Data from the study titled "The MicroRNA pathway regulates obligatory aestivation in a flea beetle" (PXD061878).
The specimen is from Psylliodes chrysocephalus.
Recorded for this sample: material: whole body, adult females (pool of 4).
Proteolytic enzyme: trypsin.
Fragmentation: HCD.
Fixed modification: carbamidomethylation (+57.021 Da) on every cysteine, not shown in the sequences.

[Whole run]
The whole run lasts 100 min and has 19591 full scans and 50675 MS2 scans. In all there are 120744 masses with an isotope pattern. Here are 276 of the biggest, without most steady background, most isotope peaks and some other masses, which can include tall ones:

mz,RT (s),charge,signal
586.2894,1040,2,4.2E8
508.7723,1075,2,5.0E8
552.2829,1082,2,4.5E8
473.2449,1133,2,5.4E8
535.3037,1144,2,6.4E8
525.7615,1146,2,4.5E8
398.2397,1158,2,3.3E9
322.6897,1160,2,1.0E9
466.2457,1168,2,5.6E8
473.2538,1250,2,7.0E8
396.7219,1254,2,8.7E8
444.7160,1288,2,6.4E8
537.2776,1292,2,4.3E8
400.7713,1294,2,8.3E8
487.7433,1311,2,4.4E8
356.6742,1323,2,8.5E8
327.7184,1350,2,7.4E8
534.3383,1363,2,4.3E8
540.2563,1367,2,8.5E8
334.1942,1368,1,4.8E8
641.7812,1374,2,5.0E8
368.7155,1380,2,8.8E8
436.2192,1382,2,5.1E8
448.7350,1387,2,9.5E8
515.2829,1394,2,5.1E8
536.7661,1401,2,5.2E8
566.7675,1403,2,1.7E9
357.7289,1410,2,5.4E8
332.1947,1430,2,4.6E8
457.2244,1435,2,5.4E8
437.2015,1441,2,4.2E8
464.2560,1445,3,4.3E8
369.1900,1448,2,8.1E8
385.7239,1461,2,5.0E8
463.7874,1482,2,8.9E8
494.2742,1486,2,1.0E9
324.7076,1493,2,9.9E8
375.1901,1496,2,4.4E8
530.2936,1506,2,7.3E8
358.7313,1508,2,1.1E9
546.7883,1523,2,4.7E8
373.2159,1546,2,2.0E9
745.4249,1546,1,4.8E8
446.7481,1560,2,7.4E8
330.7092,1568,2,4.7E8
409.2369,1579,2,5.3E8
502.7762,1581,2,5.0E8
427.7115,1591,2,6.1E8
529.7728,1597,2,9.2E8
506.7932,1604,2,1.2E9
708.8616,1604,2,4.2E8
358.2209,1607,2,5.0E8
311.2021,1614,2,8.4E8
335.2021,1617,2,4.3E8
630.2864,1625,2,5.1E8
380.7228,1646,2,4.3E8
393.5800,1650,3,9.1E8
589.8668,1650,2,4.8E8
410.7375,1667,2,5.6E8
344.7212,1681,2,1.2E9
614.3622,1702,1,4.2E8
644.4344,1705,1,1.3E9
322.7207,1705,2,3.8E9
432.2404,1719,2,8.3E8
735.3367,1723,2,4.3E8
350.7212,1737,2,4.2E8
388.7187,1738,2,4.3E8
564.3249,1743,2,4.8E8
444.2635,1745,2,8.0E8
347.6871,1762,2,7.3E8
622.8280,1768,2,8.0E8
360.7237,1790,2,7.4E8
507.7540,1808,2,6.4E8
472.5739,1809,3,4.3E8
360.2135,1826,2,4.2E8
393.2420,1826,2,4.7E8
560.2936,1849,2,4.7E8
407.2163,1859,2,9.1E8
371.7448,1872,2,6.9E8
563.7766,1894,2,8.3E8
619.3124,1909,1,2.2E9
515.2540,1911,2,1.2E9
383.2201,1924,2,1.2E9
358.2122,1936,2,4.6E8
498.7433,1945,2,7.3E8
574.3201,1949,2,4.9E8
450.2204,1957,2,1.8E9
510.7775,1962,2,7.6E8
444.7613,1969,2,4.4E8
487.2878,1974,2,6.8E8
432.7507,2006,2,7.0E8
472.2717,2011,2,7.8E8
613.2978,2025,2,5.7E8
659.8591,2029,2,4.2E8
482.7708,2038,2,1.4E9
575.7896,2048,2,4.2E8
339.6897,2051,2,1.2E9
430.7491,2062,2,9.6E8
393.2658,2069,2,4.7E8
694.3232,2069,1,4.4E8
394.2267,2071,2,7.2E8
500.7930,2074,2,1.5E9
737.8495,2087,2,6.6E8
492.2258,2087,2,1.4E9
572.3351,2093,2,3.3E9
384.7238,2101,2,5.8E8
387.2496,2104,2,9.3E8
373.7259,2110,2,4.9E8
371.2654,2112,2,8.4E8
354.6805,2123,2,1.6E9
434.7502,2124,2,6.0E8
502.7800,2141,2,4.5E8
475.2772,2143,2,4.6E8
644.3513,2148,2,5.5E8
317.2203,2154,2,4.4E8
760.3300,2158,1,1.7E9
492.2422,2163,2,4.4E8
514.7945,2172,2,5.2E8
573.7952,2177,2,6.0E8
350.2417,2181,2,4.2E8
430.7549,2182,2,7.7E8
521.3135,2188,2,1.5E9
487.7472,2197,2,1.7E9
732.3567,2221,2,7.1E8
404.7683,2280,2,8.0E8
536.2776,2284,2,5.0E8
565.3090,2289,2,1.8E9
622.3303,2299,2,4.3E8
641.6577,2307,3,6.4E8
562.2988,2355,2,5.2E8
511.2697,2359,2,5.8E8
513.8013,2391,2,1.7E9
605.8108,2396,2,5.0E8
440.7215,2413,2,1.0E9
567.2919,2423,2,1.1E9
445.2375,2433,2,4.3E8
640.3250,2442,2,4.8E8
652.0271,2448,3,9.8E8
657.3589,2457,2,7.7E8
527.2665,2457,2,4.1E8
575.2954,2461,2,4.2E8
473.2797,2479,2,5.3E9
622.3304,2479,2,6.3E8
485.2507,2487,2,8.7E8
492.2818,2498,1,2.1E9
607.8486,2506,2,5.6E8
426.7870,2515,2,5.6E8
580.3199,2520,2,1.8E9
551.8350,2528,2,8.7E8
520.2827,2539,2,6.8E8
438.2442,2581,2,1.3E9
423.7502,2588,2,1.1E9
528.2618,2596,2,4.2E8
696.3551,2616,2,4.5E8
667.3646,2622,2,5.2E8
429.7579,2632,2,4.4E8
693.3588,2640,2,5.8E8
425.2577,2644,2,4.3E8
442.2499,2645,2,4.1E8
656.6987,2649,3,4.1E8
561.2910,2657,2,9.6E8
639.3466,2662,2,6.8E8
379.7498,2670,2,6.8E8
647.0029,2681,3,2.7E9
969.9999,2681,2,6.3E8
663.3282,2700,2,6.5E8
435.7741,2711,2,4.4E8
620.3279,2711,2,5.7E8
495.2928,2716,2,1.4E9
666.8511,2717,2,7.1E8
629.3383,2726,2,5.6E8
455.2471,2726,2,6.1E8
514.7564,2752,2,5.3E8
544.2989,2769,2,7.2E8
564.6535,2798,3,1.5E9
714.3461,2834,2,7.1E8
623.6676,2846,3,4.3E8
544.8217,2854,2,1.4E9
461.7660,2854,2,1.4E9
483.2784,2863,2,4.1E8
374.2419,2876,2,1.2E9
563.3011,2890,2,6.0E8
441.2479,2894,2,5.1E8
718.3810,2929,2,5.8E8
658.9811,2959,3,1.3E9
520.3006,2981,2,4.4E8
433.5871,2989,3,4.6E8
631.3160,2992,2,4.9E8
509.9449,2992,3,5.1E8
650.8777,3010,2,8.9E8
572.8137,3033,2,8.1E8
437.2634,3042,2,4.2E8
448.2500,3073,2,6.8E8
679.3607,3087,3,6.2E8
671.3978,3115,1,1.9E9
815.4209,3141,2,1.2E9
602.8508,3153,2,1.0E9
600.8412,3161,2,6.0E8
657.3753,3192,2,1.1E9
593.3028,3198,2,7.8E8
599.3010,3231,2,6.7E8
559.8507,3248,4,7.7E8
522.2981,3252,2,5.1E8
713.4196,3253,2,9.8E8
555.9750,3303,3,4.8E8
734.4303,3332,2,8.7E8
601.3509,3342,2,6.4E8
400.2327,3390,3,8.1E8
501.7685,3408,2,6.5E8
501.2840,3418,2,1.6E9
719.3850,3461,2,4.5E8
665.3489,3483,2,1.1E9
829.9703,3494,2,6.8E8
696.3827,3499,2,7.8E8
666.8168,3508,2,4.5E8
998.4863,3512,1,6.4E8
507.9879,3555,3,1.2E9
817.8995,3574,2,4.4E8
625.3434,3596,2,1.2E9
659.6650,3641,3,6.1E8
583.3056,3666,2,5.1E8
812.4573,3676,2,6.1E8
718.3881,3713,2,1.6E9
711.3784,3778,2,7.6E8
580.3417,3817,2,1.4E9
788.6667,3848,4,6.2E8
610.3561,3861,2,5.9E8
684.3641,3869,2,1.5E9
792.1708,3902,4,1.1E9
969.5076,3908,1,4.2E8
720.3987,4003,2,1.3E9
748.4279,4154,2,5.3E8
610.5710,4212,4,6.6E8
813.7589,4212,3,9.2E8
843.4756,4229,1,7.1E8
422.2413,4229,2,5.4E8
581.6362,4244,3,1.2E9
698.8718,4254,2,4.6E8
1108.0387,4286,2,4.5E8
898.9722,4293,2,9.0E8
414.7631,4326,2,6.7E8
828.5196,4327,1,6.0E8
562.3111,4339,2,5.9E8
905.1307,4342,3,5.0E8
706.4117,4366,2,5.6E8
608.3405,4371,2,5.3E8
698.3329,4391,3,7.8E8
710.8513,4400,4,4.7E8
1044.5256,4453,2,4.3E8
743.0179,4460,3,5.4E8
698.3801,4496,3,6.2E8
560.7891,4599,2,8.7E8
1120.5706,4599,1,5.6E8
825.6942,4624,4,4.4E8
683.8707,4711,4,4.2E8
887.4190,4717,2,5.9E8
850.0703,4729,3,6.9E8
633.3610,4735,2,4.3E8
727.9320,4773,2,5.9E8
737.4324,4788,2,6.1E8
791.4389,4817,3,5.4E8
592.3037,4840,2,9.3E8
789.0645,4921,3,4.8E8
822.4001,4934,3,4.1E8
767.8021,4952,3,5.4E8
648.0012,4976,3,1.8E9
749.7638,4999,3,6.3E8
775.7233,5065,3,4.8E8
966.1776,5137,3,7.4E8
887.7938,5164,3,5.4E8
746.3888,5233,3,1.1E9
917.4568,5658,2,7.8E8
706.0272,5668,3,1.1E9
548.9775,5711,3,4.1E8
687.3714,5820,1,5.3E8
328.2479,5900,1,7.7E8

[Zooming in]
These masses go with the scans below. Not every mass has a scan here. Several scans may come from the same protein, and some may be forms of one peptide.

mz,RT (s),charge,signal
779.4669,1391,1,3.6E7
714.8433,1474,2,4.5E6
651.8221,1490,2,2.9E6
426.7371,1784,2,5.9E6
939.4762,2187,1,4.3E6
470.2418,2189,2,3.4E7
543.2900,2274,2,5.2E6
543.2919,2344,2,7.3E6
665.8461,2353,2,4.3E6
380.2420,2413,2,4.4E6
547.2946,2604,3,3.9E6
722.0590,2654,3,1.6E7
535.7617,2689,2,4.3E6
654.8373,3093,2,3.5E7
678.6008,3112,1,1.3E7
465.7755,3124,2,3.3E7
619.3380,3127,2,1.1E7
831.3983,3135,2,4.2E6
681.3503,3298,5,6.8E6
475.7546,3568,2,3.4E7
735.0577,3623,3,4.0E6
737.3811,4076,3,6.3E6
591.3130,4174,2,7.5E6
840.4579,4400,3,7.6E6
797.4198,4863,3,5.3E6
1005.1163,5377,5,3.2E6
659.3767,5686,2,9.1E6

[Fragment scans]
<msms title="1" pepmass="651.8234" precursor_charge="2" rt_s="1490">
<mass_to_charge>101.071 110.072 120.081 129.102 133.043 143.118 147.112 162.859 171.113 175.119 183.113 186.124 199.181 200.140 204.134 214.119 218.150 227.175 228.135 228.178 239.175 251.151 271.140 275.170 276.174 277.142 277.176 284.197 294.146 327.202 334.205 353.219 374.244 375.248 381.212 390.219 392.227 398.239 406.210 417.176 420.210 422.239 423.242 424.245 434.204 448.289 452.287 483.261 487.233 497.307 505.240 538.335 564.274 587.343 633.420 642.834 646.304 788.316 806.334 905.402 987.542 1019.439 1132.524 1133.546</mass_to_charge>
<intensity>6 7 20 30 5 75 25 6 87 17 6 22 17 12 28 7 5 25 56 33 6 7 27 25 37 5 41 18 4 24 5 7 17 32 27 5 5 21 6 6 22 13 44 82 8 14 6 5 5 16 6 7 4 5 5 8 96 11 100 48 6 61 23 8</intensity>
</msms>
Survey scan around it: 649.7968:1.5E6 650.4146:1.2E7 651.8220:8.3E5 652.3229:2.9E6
Peak identities:
806.334 → y7+
646.304 → y6+
171.113 → b2+
143.118 → a2+
1019.439 → y9+
228.135 → internal LN
905.402 → y8+
129.102 → y1-H2O+
381.212 → b4-NH3+
147.112 → y1+
327.202 → internal VLN
1132.524 → y10+
186.124 → internal NV-CO
420.210 → y4+
398.239 → b4+
284.197 → b3+
497.307 → b5+
200.140 → internal LN-CO
788.316 → y7-H2O+
214.119 → internal NV
487.233 → internal LNVC
133.043 → imm. C(cam)
Proposed sequence: AVLNVCPESGEK (98%)
From: Uncharacterized protein (PSYICH_LOCUS2959, A0A9P0G473)

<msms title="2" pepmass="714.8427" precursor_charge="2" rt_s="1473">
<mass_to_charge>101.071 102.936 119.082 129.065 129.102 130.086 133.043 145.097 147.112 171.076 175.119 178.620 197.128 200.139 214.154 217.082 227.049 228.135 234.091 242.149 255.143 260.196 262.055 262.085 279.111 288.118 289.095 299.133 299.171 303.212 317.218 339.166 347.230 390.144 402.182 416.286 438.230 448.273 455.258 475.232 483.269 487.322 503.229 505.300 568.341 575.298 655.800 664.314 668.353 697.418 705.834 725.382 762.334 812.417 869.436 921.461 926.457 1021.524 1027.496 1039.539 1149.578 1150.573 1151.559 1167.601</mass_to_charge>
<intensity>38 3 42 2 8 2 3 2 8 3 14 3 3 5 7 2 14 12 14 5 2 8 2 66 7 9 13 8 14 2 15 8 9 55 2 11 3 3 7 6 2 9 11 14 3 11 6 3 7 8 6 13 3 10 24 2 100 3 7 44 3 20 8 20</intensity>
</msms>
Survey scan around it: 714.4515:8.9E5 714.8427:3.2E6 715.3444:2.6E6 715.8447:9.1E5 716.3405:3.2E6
Peak identities:
926.457 → y10+
262.085 → b2+
390.144 → b3+
1039.539 → y11+
101.071 → imm. Q
869.436 → y9+
1167.601 → y12+
1150.573 → y12-NH3+
234.091 → a2+
505.300 → y5+
299.171 → internal QLG
289.095 → internal CQ
725.382 → y7+
228.135 → internal LGG
503.229 → b4+
575.298 → y12-H2O++
812.417 → y8+
347.230 → y3+
147.112 → y1+
129.102 → y1-H2O+
260.196 → y2+
214.154 → internal QL-CO
668.353 → y6+
705.834 → parent-H2O++
655.800 → y13-NH3++
475.232 → a4+
242.149 → internal QL
133.043 → imm. C(cam)
664.314 → y13++
1149.578 → y12-H2O+
1021.524 → y11-H2O+
448.273 → y4+
402.182 → internal CQL
130.086 → y1-NH3+
Proposed sequence: TCQLGGSGYGTSLK (99%)
From: Digestive cysteine proteinase 1 (PSYICH_LOCUS10372, A0A9P0GGN1)

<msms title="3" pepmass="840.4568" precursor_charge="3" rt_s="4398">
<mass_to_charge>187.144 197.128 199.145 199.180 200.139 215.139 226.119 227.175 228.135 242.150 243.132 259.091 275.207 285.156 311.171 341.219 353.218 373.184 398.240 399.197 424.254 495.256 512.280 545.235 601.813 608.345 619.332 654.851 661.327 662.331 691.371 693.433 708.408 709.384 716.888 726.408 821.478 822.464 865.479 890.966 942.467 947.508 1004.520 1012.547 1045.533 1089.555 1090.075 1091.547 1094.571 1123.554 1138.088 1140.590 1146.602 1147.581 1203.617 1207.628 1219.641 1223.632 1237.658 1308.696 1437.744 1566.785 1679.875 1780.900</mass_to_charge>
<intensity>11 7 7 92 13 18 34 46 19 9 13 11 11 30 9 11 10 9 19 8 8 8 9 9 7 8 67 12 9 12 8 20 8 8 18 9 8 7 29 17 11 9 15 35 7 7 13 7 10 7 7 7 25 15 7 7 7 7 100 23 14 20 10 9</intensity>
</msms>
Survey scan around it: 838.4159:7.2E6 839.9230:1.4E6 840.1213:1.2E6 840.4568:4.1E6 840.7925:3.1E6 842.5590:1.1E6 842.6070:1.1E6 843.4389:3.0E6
Peak identities:
1237.658 → y11+
199.180 → a2+
619.332 → y11++
227.175 → b2+
1012.547 → y9+
226.119 → internal PQ
285.156 → internal LNG
865.479 → y8+
1146.602 → y21++
1308.696 → y12+
1566.785 → y14+
693.433 → y6+
228.135 → internal LN
398.240 → b4+
215.139 → internal LT
890.966 → y16++
1004.520 → y18++
1437.744 → y13+
200.139 → internal LN-CO
243.132 → internal IE
654.851 → y12++
341.219 → b3+
275.207 → y2+
187.144 → internal LT-CO
259.091 → internal EE
1679.875 → y15+
1780.900 → y16+
947.508 → y17++
545.235 → internal PQFGD
373.184 → internal PQF
608.345 → b6-NH3+
399.197 → internal NGLN
821.478 → b8-H2O+
822.464 → b8-NH3+
1140.590 → y10+
1219.641 → y11-H2O+
1089.555 → y20++
197.128 → internal LT-H2O
1138.088 → y21-NH3++
Proposed sequence: LLNGLNLTIEEAPQFGDFSALKK isolated at M+1 (99%)
From: Alpha-methylacyl-CoA racemase (PSYICH_LOCUS3032, A0A9P0GA09)

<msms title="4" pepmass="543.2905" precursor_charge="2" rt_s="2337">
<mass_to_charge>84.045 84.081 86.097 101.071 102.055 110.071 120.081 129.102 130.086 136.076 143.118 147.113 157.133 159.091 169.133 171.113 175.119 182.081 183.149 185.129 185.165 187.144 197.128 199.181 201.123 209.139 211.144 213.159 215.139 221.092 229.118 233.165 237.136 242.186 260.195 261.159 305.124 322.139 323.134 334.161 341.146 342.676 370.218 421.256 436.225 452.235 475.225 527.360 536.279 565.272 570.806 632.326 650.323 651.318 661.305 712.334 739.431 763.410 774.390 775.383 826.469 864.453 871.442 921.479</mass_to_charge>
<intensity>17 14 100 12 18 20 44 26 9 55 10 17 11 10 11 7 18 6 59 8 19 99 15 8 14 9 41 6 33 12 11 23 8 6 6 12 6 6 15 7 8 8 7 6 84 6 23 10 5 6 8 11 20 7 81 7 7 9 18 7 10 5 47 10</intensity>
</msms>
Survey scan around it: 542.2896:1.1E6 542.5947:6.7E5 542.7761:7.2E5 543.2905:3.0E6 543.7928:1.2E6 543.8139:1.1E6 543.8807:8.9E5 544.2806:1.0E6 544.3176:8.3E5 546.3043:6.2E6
Peak identities:
86.097 → imm. L/I
187.144 → a2+
436.225 → y7++
661.305 → y5+
183.149 → internal LP-CO
871.442 → y7+
211.144 → internal LP
215.139 → b2+
475.225 → y4+
774.390 → y6+
175.119 → y1+
102.055 → imm. E
84.045 → imm. E-H2O
197.128 → b2-H2O+
159.091 → imm. W
Proposed sequence: TLPIWGNER (99%)
From: Alpha-methylacyl-CoA racemase (PSYICH_LOCUS3032, A0A9P0GA09)

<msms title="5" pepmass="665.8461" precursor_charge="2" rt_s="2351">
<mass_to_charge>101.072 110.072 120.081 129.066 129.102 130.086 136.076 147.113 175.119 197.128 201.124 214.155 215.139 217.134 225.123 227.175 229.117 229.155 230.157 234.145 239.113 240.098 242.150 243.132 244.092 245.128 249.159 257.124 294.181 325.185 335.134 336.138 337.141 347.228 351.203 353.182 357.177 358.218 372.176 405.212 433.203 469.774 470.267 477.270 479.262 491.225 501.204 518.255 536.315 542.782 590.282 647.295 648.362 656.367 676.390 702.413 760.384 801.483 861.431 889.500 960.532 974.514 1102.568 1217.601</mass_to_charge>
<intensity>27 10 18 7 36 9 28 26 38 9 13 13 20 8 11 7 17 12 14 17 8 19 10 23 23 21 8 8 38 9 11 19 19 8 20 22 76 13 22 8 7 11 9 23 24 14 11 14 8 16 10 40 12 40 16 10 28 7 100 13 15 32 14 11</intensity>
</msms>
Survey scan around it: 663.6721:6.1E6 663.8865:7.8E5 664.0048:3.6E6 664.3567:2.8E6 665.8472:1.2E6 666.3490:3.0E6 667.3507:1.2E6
Peak identities:
861.431 → y7+
357.177 → b3+
647.295 → y5+
175.119 → y1+
974.514 → y8+
760.384 → y6+
101.072 → imm. Q
372.176 → internal IEE
229.117 → b2+
542.782 → y9-H2O++
518.255 → y4+
1102.568 → y9+
201.124 → a2+
1217.601 → y10+
Proposed sequence: IDQITIEEVDR (99%)
From: Developmentally-regulated GTP-binding protein 2 (PSYICH_LOCUS9224, A0A9P0D254)
Likely interfering peptide: QQLANVSEIISK (2+, m/z 665.37): y1+ 147.113, y2+ 234.145, b2+ 257.124, y3+ 347.228, y6+ 676.390, y8+ 889.500, y9+ 960.532

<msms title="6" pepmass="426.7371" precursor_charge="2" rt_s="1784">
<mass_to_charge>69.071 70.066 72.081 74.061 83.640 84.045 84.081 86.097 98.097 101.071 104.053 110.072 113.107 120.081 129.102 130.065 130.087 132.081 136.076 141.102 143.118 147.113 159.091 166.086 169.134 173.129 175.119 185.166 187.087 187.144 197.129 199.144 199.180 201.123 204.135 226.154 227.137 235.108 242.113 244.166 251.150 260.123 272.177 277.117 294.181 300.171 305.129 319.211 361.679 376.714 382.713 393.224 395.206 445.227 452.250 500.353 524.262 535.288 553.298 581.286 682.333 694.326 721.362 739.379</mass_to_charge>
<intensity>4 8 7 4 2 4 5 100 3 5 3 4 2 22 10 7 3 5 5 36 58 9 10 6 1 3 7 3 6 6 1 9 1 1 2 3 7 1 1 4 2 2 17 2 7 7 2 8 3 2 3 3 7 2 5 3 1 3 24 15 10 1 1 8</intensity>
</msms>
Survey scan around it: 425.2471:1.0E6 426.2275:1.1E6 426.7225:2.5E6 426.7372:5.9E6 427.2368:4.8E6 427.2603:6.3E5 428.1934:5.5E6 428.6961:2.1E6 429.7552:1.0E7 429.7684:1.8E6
Peak identities:
86.097 → imm. L/I
553.298 → y5+
120.081 → imm. F
272.177 → a2+
159.091 → imm. W
129.102 → y1-H2O+
147.113 → y1+
739.379 → y6+
300.171 → b2+
294.181 → y2+
452.250 → y4+
84.081 → imm. K-NH3
74.061 → imm. T
361.679 → y6-NH3++
130.087 → y1-NH3+
535.288 → y5-H2O+
260.123 → internal TGT
242.113 → internal TGT-H2O
721.362 → y6-H2O+
Proposed sequence: IWTGTFK (90%)
From: Transglutaminase-like domain-containing protein (PSYICH_LOCUS9563, A0A9P0CZB0)

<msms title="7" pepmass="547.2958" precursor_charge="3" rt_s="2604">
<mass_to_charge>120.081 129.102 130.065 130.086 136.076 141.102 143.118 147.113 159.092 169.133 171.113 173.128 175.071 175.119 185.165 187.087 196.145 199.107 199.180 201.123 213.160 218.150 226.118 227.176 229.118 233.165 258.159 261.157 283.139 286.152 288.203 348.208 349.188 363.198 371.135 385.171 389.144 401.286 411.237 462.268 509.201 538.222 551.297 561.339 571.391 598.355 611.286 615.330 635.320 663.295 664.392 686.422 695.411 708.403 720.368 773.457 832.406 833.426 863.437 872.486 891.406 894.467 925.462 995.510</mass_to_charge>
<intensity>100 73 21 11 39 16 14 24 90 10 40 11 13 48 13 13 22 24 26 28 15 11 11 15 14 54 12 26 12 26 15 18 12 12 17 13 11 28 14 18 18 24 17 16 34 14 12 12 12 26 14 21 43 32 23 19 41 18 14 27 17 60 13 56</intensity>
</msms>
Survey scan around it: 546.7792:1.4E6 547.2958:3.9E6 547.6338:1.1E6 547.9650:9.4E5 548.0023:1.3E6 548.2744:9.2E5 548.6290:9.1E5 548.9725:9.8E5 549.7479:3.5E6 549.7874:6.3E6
Peak identities:
120.081 → imm. F
175.119 → y1+
571.391 → y5+
401.286 → y3+
720.368 → b7+
686.422 → y6+
773.457 → y7+
288.203 → y2+
411.237 → b4+
615.330 → y11++
Proposed sequence: KPGQPPDFSDGLILR (90%)
From: Developmentally-regulated GTP-binding protein 2 (PSYICH_LOCUS9224, A0A9P0D254)
Likely interfering peptide: IDKFMIDLDGTENK (3+, m/z 546.94): y1+ 147.113, b2+ 229.118, y2+ 261.157, b5+ 635.320, y6+ 663.295, b7+ 863.437, y8+ 891.406

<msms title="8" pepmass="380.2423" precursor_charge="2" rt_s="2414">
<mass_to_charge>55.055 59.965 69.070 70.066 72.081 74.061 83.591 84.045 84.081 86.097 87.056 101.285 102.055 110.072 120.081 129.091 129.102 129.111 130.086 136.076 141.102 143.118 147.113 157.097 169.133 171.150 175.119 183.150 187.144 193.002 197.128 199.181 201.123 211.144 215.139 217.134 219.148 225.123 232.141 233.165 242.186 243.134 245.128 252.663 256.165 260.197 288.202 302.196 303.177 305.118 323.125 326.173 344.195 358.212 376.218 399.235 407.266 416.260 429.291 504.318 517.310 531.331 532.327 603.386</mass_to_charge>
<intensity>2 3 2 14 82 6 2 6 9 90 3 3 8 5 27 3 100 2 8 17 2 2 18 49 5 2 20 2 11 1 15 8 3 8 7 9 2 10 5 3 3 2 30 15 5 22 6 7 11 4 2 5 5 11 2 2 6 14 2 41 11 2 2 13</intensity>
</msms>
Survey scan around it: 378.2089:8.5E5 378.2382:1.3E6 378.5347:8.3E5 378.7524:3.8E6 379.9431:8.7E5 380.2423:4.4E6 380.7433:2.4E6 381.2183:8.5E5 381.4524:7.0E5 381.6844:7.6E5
Peak identities:
129.102 → a2+
86.097 → imm. L/I
72.081 → imm. V
157.097 → b2+
504.318 → y4+
245.128 → internal PF
120.081 → imm. F
260.197 → y2+
147.113 → y1+
197.128 → internal VP
252.663 → y4++
70.066 → imm. P
603.386 → y5+
358.212 → internal PFI
217.134 → internal PF-CO
84.081 → imm. K-NH3
130.086 → y1-NH3+
302.196 → y5++
407.266 → y3+
344.195 → internal VPF
256.165 → b3+
169.133 → internal VP-CO
242.186 → y2-H2O+
Proposed sequence: GVVPFIK (98%)
From: apyrase (PSYICH_LOCUS11944, A0A9P0D293)

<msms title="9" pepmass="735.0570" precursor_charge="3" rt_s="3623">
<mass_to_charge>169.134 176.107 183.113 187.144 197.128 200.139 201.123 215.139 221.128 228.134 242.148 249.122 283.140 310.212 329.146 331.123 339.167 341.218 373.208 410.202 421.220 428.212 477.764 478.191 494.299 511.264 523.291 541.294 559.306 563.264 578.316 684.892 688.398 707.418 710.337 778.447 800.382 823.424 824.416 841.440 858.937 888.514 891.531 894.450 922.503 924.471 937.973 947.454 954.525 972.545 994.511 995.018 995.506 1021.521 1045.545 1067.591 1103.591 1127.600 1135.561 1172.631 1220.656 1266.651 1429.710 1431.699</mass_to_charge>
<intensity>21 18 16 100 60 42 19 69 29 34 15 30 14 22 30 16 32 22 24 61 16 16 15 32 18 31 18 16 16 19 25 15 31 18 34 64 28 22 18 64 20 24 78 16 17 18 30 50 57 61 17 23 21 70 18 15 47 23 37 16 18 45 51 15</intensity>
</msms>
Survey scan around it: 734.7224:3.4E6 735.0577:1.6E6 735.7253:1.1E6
Peak identities:
187.144 → a2+
215.139 → b2+
972.545 → y9+
197.128 → b2-H2O+
954.525 → y9-H2O+
1429.710 → y12+
1103.591 → y10+
1266.651 → y11+
688.398 → y6+
937.973 → y17++
373.208 → internal TLSA
995.018 → y18++ 13C
310.212 → b3-H2O+
858.937 → y15++
994.511 → y18++
894.450 → y16++
477.764 → y9-H2O++
Proposed sequence: ITLSATSVYYMGNIANDLKK isolated at M+1 (90%)
From: Transglutaminase-like domain-containing protein (PSYICH_LOCUS9563, A0A9P0CZB0)

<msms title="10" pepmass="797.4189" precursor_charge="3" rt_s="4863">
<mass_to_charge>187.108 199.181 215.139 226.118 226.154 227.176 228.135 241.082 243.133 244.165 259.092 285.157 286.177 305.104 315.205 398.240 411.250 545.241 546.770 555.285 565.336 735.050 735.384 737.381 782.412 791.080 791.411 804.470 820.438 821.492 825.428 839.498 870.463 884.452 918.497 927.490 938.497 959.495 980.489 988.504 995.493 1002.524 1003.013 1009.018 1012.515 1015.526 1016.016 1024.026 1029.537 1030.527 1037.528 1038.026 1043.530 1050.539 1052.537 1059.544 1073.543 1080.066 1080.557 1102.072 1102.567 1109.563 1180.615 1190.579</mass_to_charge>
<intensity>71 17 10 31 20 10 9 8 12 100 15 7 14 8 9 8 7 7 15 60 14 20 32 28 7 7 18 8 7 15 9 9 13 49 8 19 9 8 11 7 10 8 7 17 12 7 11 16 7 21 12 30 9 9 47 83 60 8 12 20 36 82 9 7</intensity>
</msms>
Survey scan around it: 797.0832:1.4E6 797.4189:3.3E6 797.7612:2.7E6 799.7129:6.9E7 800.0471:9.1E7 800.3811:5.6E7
Peak identities:
1109.563 → y10+
1073.543 → y20-H2O++
555.285 → y10++
884.452 → y8+
737.381 → y7+
199.181 → a2+
821.492 → b8-H2O+
546.770 → y10-NH3++
565.336 → y5+
1012.515 → y9+
227.176 → b2+
995.493 → y9-NH3+
839.498 → b8+
398.240 → b4+
285.157 → internal LNG
988.504 → y18-NH3++
Proposed sequence: LLNGLNLTIEEAPQFGDFSALK (90%)
From: Alpha-methylacyl-CoA racemase (PSYICH_LOCUS3032, A0A9P0GA09)

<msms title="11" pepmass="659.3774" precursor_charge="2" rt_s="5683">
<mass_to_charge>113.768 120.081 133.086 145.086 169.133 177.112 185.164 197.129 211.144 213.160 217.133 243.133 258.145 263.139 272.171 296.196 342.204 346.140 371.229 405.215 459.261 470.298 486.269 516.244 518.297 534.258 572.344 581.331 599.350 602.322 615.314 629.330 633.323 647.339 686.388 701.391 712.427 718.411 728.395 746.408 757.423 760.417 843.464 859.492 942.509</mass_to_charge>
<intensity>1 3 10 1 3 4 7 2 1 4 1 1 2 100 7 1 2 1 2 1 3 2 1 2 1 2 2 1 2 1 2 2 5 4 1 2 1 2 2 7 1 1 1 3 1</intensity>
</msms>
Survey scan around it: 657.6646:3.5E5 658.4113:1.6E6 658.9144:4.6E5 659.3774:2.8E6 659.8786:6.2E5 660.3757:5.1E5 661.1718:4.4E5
Peak identities:
263.139 → y2+
746.408 → b7+
185.164 → a2+
633.323 → b6+
213.160 → b2+
120.081 → imm. F
169.133 → internal PV-CO
459.261 → y4+
859.492 → b8+
342.204 → b3+
615.314 → b6-H2O+
718.411 → a7+
197.129 → internal PV
371.229 → internal SGLL
572.344 → y5+
728.395 → b7-H2O+
258.145 → internal SGL
243.133 → internal IE
211.144 → internal LP
405.215 → internal FSGL
Proposed sequence: VIEFSGLLPVPF (99%)
From: Alpha-methylacyl-CoA racemase (PSYICH_LOCUS3032, A0A9P0GA09)

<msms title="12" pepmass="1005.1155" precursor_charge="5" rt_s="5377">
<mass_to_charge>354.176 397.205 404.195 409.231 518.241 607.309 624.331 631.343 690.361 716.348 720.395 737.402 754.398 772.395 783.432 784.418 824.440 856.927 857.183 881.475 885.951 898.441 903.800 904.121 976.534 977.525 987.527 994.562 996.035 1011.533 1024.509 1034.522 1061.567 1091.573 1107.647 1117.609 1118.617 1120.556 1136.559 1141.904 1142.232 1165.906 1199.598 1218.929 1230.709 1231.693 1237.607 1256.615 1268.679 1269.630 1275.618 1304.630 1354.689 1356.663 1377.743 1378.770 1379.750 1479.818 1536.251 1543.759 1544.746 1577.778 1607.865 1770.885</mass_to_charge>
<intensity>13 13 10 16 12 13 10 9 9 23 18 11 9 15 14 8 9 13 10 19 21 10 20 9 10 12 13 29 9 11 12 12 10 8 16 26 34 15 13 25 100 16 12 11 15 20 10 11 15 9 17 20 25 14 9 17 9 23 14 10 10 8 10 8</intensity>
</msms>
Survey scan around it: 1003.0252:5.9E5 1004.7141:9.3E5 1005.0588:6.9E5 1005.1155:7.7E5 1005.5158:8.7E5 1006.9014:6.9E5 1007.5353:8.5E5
Peak identities: none made
Proposed sequence: unassigned

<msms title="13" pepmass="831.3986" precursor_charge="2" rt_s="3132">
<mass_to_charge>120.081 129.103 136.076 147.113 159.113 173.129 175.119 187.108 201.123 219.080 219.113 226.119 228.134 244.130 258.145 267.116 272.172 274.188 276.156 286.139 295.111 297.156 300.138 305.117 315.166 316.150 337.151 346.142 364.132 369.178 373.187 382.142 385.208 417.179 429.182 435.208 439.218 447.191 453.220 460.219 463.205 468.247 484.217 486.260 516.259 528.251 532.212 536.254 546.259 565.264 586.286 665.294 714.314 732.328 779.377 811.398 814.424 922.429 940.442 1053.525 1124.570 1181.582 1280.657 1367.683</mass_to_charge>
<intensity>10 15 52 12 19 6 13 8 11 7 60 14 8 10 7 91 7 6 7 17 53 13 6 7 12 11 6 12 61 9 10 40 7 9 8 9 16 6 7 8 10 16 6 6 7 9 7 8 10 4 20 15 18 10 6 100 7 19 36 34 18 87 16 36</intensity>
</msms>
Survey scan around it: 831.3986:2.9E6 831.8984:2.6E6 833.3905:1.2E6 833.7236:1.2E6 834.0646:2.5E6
Peak identities:
811.398 → y6+
267.116 → a2+
1181.582 → y10+
364.132 → b3-H2O+
295.111 → b2+
136.076 → imm. Y
382.142 → b3+
1367.683 → y12+
940.442 → y7+
1053.525 → y8+
586.286 → y4+
922.429 → y7-H2O+
159.113 → internal SV-CO
1124.570 → y9+
439.218 → y3+
468.247 → internal IEPQ
1280.657 → y11+
129.103 → y1-H2O+
665.294 → internal PQFYE
226.119 → internal PQ
315.166 → internal SVGA
147.113 → y1+
244.130 → internal SVG
373.187 → internal PQF
120.081 → imm. F
463.205 → b4-H2O+
536.254 → internal PQFY
228.134 → internal VGA
187.108 → internal SV
258.145 → y2-H2O+
219.080 → internal MS
276.156 → y2+
Proposed sequence: YMSVGAIEPQFYEK (99%)
From: Alpha-methylacyl-CoA racemase (PSYICH_LOCUS3032, A0A9P0GA09)

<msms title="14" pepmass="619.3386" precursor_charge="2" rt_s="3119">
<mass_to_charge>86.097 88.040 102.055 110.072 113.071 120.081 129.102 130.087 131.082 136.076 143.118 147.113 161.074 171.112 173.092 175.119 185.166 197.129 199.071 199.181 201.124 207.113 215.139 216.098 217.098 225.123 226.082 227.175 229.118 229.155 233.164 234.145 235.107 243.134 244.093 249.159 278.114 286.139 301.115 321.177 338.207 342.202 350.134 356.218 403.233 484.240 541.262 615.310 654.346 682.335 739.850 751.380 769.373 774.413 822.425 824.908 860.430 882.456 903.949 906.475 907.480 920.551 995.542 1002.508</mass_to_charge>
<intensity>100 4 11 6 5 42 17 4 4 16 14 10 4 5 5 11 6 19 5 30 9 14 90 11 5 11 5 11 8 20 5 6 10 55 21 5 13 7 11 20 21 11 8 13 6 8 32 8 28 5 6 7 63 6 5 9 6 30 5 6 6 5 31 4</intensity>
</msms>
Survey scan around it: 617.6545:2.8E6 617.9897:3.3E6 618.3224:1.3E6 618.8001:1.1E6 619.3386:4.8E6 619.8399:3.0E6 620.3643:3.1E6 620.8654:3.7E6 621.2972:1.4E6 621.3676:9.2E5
Peak identities:
86.097 → imm. L/I
215.139 → a2+
769.373 → y7+
243.134 → b2+
541.262 → y5+
995.542 → y9+
882.456 → y8+
199.181 → internal IL-CO
654.346 → y6+
338.207 → b3-H2O+
321.177 → y3+
129.102 → y1-H2O+
136.076 → imm. Y
143.118 → internal IG-CO
356.218 → b3+
342.202 → internal LID
225.123 → b2-H2O+
227.175 → internal IL
102.055 → a1+
147.113 → y1+
201.124 → internal ID-CO
229.118 → internal ID
484.240 → y4+
286.139 → internal DIG
234.145 → y2+
171.112 → internal IG
88.040 → imm. D
130.087 → y1-NH3+
Proposed sequence: EILIDIGYSSK (99%)
From: Alpha-methylacyl-CoA racemase (PSYICH_LOCUS3032, A0A9P0GA09)

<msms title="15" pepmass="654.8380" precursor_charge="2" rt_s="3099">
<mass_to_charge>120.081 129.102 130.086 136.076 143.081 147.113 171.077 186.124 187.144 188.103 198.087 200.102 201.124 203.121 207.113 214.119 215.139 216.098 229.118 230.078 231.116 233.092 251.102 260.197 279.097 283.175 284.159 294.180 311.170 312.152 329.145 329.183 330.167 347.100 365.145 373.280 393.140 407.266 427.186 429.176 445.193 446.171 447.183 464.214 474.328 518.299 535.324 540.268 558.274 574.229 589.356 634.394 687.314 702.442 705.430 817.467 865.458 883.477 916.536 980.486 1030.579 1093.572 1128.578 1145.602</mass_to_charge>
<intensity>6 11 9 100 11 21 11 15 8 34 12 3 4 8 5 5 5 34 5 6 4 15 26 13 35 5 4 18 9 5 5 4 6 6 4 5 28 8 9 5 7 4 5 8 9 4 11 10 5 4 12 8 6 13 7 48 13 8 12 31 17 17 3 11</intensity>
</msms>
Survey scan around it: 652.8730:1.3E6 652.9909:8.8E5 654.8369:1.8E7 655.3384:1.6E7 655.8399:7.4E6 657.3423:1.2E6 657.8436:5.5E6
Peak identities:
136.076 → imm. Y
817.467 → y7+
279.097 → b2+
393.140 → b3+
251.102 → a2+
147.113 → y1+
1030.579 → y9+
186.124 → internal NV-CO
702.442 → y6+
260.197 → y2+
589.356 → y5+
916.536 → y8+
129.102 → y1-H2O+
1145.602 → y10+
474.328 → y4+
130.086 → y1-NH3+
187.144 → internal TI-CO
445.193 → internal DIDT
230.078 → internal DN
330.167 → internal IDT
214.119 → internal NV
329.145 → internal DNV
373.280 → y3+
215.139 → internal TI
229.118 → internal DI
201.124 → internal DI-CO
365.145 → a3+
1128.578 → y10-NH3+
Proposed sequence: YDNVDIDTIIK (99%)
From: Uncharacterized protein (PSYICH_LOCUS5071, A0A9P0CP93)

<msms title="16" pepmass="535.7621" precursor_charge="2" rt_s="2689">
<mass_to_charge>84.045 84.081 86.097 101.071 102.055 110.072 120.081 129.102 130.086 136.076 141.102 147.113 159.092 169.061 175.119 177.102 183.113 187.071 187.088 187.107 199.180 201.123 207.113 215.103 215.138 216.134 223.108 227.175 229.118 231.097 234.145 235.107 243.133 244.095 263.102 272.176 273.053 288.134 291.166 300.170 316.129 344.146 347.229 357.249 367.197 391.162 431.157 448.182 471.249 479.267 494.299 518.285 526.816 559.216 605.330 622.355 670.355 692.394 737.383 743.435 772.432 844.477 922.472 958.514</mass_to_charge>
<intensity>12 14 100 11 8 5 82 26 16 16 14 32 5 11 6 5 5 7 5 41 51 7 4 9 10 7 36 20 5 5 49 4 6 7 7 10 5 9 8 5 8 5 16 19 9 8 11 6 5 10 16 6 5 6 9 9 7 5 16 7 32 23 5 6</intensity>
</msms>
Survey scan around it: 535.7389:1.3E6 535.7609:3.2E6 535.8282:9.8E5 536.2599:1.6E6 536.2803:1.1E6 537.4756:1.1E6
Peak identities:
86.097 → imm. L/I
120.081 → imm. F
234.145 → y2+
147.113 → y1+
129.102 → y1-H2O+
494.299 → y4+
737.383 → y6+
347.229 → y3+
130.086 → y1-NH3+
84.081 → imm. K-NH3
84.045 → imm. E-H2O
431.157 → b4-H2O+
169.061 → b2-H2O+
101.071 → imm. Q
605.330 → y5-NH3+
622.355 → y5+
102.055 → a1+
391.162 → internal FDQ
316.129 → b3-H2O+
216.134 → y2-H2O+
187.071 → b2+
201.123 → internal LS
263.102 → internal FD
244.095 → internal DQ
559.216 → b5-H2O+
448.182 → internal GFDQ
183.113 → internal LS-H2O
235.107 → internal FD-CO
Proposed sequence: EGFDQFLSK (99%)
From: Large ribosomal subunit protein uL23m (PSYICH_LOCUS13482, A0A9P0D2E4)

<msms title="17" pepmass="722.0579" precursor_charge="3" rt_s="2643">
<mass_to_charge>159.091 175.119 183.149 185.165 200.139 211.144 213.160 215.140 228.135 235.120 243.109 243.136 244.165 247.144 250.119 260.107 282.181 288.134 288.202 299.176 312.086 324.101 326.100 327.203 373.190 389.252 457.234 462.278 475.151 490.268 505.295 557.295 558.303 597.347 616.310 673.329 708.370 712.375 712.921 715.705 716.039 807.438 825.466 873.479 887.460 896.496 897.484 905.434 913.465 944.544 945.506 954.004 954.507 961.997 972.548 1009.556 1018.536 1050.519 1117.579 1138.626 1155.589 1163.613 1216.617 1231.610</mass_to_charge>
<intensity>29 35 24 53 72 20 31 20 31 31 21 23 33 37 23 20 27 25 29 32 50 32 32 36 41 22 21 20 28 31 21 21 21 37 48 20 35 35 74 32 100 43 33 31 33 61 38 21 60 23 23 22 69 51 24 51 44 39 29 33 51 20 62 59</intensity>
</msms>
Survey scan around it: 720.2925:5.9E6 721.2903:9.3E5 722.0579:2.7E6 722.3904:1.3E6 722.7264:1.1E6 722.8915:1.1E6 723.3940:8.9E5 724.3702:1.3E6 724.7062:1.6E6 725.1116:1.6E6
Peak identities: none made
Proposed sequence: unknown
Several fragments fit a peptide of similar m/z: LVNYFVEEFKR (2+, m/z 722.39): y1+ 175.119, b2+ 213.160, b3+ 327.203, b4+ 490.268, y5+ 708.370, y6+ 807.438, y7+ 954.507, y9+ 1231.610

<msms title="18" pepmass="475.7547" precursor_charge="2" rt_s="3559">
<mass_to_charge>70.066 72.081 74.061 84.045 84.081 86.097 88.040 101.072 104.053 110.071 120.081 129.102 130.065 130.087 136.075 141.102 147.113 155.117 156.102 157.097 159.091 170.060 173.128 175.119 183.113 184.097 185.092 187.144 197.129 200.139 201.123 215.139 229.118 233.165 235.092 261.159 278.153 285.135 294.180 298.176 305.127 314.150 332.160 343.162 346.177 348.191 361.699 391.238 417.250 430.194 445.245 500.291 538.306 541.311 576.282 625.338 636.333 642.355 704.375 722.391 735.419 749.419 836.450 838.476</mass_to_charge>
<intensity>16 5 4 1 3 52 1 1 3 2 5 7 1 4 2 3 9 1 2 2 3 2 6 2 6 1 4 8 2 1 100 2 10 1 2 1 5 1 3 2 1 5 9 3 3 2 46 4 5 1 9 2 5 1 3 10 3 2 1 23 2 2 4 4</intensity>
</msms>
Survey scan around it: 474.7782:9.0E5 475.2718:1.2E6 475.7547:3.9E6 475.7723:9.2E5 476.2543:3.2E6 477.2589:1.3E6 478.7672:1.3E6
Peak identities:
201.123 → a2+
86.097 → imm. L/I
361.699 → y6++
722.391 → y6+
70.066 → imm. P
229.118 → b2+
625.338 → y5+
332.160 → internal PSF
445.245 → internal LPSF
147.113 → y1+
129.102 → y1-H2O+
278.153 → y2+
538.306 → y4+
120.081 → imm. F
314.150 → internal PSF-H2O
185.092 → internal PS
391.238 → y3+
130.087 → y1-NH3+
104.053 → imm. M
84.081 → imm. K-NH3
576.282 → internal PSFLM
348.191 → internal SFL
157.097 → internal PS-CO
298.176 → a3+
261.159 → internal FL
88.040 → a1+
233.165 → internal FL-CO
704.375 → y6-H2O+
Proposed sequence: DLPSFLMK (99%)
From: Uncharacterized protein (PSYICH_LOCUS2959, A0A9P0G473)

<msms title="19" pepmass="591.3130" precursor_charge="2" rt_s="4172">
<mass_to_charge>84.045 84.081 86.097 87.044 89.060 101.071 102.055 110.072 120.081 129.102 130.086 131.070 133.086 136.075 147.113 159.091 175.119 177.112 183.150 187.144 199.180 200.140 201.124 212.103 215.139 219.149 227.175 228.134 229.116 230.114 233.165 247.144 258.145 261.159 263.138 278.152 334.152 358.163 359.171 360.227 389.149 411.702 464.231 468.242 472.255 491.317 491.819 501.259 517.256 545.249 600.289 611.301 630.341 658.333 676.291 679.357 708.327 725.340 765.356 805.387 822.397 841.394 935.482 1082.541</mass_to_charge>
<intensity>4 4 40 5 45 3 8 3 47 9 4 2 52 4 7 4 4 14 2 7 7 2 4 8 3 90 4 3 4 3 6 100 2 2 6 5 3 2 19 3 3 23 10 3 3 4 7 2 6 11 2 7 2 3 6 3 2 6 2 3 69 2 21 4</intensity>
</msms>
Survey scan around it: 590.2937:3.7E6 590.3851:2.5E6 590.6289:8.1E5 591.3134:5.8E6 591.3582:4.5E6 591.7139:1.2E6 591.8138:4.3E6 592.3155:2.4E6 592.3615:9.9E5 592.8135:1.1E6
Peak identities:
247.144 → b2+
219.149 → a2+
822.397 → y6+
120.081 → imm. F
86.097 → imm. L/I
411.702 → y6++
935.482 → y7+
359.171 → internal PNF
545.249 → internal PNFW
464.231 → y3+
129.102 → y1-H2O+
212.103 → internal PN
147.113 → y1+
611.301 → y4+
676.291 → internal PNFWM
725.340 → y5+
233.165 → internal FL-CO
278.152 → y2+
1082.541 → y8+
130.086 → y1-NH3+
84.081 → imm. K-NH3
159.091 → imm. W
468.242 → y7++
360.227 → b3+
334.152 → internal FW
472.255 → internal FLPN
261.159 → internal FL
Proposed sequence: VFLPNFWMK (99%)
From: Large ribosomal subunit protein uL23m (PSYICH_LOCUS13482, A0A9P0D2E4)

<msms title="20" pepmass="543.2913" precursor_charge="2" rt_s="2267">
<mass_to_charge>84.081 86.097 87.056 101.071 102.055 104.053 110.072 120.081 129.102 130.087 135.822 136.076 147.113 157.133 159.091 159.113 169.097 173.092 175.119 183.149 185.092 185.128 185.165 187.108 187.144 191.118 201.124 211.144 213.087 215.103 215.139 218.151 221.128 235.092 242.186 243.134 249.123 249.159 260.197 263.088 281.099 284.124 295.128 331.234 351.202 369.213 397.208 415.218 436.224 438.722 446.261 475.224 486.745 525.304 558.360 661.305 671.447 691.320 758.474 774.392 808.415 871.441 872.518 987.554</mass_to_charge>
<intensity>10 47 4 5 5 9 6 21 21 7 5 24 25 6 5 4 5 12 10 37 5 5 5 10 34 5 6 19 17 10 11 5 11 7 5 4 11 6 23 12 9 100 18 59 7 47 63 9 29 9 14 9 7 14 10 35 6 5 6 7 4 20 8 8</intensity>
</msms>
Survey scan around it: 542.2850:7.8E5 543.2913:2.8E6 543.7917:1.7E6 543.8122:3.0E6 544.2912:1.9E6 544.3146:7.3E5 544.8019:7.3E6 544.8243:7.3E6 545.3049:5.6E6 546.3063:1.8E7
The same precursor as scan 4. Recurring here: that scan's b2+, y1+, y4+, y5+, y6+, y7+ and y7++.
Peak identities:
86.097 → imm. L/I
661.305 → y5+
187.144 → a2+
436.224 → y7++
871.441 → y7+
215.139 → b2+
175.119 → y1+
475.224 → y4+
774.392 → y6+
159.091 → imm. W
102.055 → imm. E
87.056 → imm. N
Proposed sequence: TLPIWGNER (98%)
From: Alpha-methylacyl-CoA racemase (PSYICH_LOCUS3032, A0A9P0GA09)

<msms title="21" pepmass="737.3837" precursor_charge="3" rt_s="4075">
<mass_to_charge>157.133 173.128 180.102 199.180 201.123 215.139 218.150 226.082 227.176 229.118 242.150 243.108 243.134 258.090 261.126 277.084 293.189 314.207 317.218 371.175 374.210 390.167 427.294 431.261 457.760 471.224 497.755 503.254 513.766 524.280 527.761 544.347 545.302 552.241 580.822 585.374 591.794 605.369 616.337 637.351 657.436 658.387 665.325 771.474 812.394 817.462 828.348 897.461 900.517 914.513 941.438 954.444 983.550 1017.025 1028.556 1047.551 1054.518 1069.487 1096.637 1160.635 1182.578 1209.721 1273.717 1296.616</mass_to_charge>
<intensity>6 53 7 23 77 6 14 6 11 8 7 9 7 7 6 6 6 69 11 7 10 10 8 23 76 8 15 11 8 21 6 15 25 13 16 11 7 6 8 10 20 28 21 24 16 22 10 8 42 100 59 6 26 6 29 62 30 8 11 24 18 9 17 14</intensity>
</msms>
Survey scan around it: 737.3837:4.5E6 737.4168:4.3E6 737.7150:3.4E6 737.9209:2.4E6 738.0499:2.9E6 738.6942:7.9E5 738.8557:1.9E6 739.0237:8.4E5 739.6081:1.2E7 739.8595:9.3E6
Peak identities:
914.513 → y8+
201.123 → a2+
457.760 → y8++
941.438 → b8+
1054.518 → b9+
1028.556 → y9+
199.180 → internal LL-CO
431.261 → y4+
817.462 → y7+
665.325 → b6+
657.436 → y6+
1182.578 → b10+
812.394 → b7+
544.347 → y5+
1296.616 → b11+
552.241 → b5+
317.218 → y3+
227.176 → internal LL
243.108 → internal QN
471.224 → b8++
229.118 → b2+
258.090 → internal PC
371.175 → internal PCL
243.134 → internal EL
242.150 → internal LQ
591.794 → b10++
527.761 → b9++
215.139 → internal EL-CO
Proposed sequence: IDGEHLFELQNPCLLNGLK (99%)
From: Uncharacterized protein (PSYICH_LOCUS2959, A0A9P0G473)
Likely interfering peptide: TVLIM(+15.99)ELINNVAK (2+, m/z 737.42): y2+ 218.150, b3+ 314.207, b4+ 427.294, y5+ 545.302, y6+ 658.387, y7+ 771.474, y8+ 900.517, y9+ 1047.551, y10+ 1160.635, y11+ 1273.717

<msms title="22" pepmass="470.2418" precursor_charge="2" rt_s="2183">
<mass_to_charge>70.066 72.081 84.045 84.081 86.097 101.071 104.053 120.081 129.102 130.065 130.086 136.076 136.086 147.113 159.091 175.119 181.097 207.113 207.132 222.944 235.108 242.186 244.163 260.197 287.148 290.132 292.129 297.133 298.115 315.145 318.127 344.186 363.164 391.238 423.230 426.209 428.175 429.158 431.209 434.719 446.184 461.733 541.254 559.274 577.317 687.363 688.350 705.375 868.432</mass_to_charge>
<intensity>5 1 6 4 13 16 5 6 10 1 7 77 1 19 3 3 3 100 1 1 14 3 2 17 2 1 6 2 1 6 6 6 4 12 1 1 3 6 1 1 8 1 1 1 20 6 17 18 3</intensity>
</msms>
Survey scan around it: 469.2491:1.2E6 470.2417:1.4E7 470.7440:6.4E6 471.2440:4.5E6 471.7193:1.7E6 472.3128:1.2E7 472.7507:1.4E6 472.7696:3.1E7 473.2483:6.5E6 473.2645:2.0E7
Peak identities:
207.113 → a2+
136.076 → imm. Y
577.317 → y4+
147.113 → y1+
705.375 → y5+
260.197 → y2+
688.350 → y5-NH3+
101.071 → imm. Q
235.108 → b2+
86.097 → imm. L/I
391.238 → y3+
129.102 → y1-H2O+
446.184 → internal QWM
130.086 → y1-NH3+
315.145 → internal QW
84.045 → imm. Q-NH3
292.129 → internal YQ
318.127 → internal WM
104.053 → imm. M
84.081 → imm. K-NH3
363.164 → b3+
868.432 → y6+
159.091 → imm. W
242.186 → y2-H2O+
287.148 → internal QW-CO
290.132 → internal WM-CO
434.719 → y6++
559.274 → internal QWML
431.209 → internal WML
426.209 → y6-NH3++
461.733 → parent-NH3++
Proposed sequence: AYQWMLK (99%)
From: Digestive cysteine proteinase 1 (PSYICH_LOCUS10372, A0A9P0GGN1)

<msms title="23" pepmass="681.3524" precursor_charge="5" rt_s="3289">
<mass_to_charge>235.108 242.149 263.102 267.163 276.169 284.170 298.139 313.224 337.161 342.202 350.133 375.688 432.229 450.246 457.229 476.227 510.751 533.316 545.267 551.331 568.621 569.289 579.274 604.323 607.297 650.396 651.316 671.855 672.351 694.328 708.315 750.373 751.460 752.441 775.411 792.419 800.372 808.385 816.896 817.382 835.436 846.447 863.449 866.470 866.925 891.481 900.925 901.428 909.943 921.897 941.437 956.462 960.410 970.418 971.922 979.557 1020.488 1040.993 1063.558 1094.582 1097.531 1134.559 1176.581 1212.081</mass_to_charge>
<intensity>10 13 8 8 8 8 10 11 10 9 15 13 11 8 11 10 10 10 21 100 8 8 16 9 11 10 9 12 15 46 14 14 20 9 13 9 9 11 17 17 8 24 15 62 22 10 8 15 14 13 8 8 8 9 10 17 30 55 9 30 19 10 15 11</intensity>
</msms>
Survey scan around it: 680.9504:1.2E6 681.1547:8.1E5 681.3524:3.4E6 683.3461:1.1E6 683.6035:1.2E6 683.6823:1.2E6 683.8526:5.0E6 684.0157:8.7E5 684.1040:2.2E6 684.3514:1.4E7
Peak identities:
551.331 → y5+
866.470 → y8+
1040.993 → b18++
694.328 → b18+++
1094.582 → y10+
1097.531 → b19++
816.896 → b14++
979.557 → y9+
350.133 → internal SFD
863.449 → b7+
901.428 → b16-NH3++
750.373 → b6+
909.943 → b16++
375.688 → b6++
808.385 → b14-NH3++
457.229 → internal DLLD
432.229 → b7++
650.396 → y6+
337.161 → b3+
235.108 → internal SF
342.202 → internal DLL
284.170 → y2+
276.169 → y5++
263.102 → internal FD
450.246 → b4+
900.925 → b16-H2O++
835.436 → y15++
Proposed sequence: AQHIYHLPNKGEEDVSFDLLDIDTVPLGHK isolated at M+2 (99%)
From: Transglutaminase-like domain-containing protein (PSYICH_LOCUS9563, A0A9P0CZB0)

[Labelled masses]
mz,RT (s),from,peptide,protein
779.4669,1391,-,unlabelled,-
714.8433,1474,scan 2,TCQLGGSGYGTSLK,Digestive cysteine proteinase 1 (A0A9P0GGN1)
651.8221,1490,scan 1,AVLNVCPESGEK,Uncharacterized protein (A0A9P0G473)
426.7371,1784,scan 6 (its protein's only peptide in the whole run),IWTGTFK,Transglutaminase-like domain-containing protein (A0A9P0CZB0) (rests on one peptide)
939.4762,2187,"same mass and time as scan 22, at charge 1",AYQWMLK,Digestive cysteine proteinase 1 (A0A9P0GGN1)
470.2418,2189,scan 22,AYQWMLK,Digestive cysteine proteinase 1 (A0A9P0GGN1)
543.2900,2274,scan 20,TLPIWGNER,Alpha-methylacyl-CoA racemase (A0A9P0GA09)
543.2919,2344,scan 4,TLPIWGNER,Alpha-methylacyl-CoA racemase (A0A9P0GA09)
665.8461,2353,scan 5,IDQITIEEVDR,Developmentally-regulated GTP-binding protein 2 (A0A9P0D254)
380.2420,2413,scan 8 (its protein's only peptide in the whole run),GVVPFIK,apyrase (A0A9P0D293) (rests on one peptide)
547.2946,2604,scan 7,KPGQPPDFSDGLILR,Developmentally-regulated GTP-binding protein 2 (A0A9P0D254)
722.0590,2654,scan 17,unlabelled,-
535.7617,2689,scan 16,EGFDQFLSK,Large ribosomal subunit protein uL23m (A0A9P0D2E4)
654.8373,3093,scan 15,YDNVDIDTIIK,Uncharacterized protein (A0A9P0CP93)
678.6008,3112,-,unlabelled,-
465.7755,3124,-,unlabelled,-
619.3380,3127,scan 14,EILIDIGYSSK,Alpha-methylacyl-CoA racemase (A0A9P0GA09)
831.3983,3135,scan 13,YMSVGAIEPQFYEK,Alpha-methylacyl-CoA racemase (A0A9P0GA09)
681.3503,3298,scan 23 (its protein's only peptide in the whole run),AQHIYHLPNKGEEDVSFDLLDIDTVPLGHK isolated at M+2,Transglutaminase-like domain-containing protein (A0A9P0CZB0) (rests on one peptide)
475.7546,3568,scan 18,DLPSFLMK,Uncharacterized protein (A0A9P0G473)
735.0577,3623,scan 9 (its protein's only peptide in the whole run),ITLSATSVYYMGNIANDLKK isolated at M+1,Transglutaminase-like domain-containing protein (A0A9P0CZB0) (rests on one peptide)
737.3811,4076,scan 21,IDGEHLFELQNPCLLNGLK,Uncharacterized protein (A0A9P0G473)
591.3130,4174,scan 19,VFLPNFWMK,Large ribosomal subunit protein uL23m (A0A9P0D2E4)
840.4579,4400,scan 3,LLNGLNLTIEEAPQFGDFSALKK isolated at M+1,Alpha-methylacyl-CoA racemase (A0A9P0GA09)
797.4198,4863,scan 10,LLNGLNLTIEEAPQFGDFSALK,Alpha-methylacyl-CoA racemase (A0A9P0GA09)
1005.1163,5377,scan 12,unlabelled,-
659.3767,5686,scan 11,VIEFSGLLPVPF,Alpha-methylacyl-CoA racemase (A0A9P0GA09)

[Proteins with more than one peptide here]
- Scans 1, 18 and 21: 3 peptides of Uncharacterized protein (PSYICH_LOCUS2959, A0A9P0G473). These scans cover residues 53-64, 115-122 and 134-152 of its 228 residues.
- Scans 2 and 22: 2 peptides of Digestive cysteine proteinase 1 (PSYICH_LOCUS10372, A0A9P0GGN1). These scans cover residues 80-93 and 414-420 of its 560 residues.
- Scans 3, 4, 10, 11, 13, 14 and 20: 6 peptides of Alpha-methylacyl-CoA racemase (PSYICH_LOCUS3032, A0A9P0GA09). These scans cover residues 8-19, 201-209, 231-267 and 350-360 of its 379 residues.
- Scans 5 and 7: 2 peptides of Developmentally-regulated GTP-binding protein 2 (PSYICH_LOCUS9224, A0A9P0D254). These scans cover residues 247-257 and 295-309 of its 363 residues.
- Scans 6, 9 and 23: 3 peptides of Transglutaminase-like domain-containing protein (PSYICH_LOCUS9563, A0A9P0CZB0). These scans cover residues 179-185, 484-513 and 532-551 of its 707 residues.
- Scans 16 and 19: 2 peptides of Large ribosomal subunit protein uL23m (PSYICH_LOCUS13482, A0A9P0D2E4). These scans cover residues 18-26 and 130-138 of its 151 residues.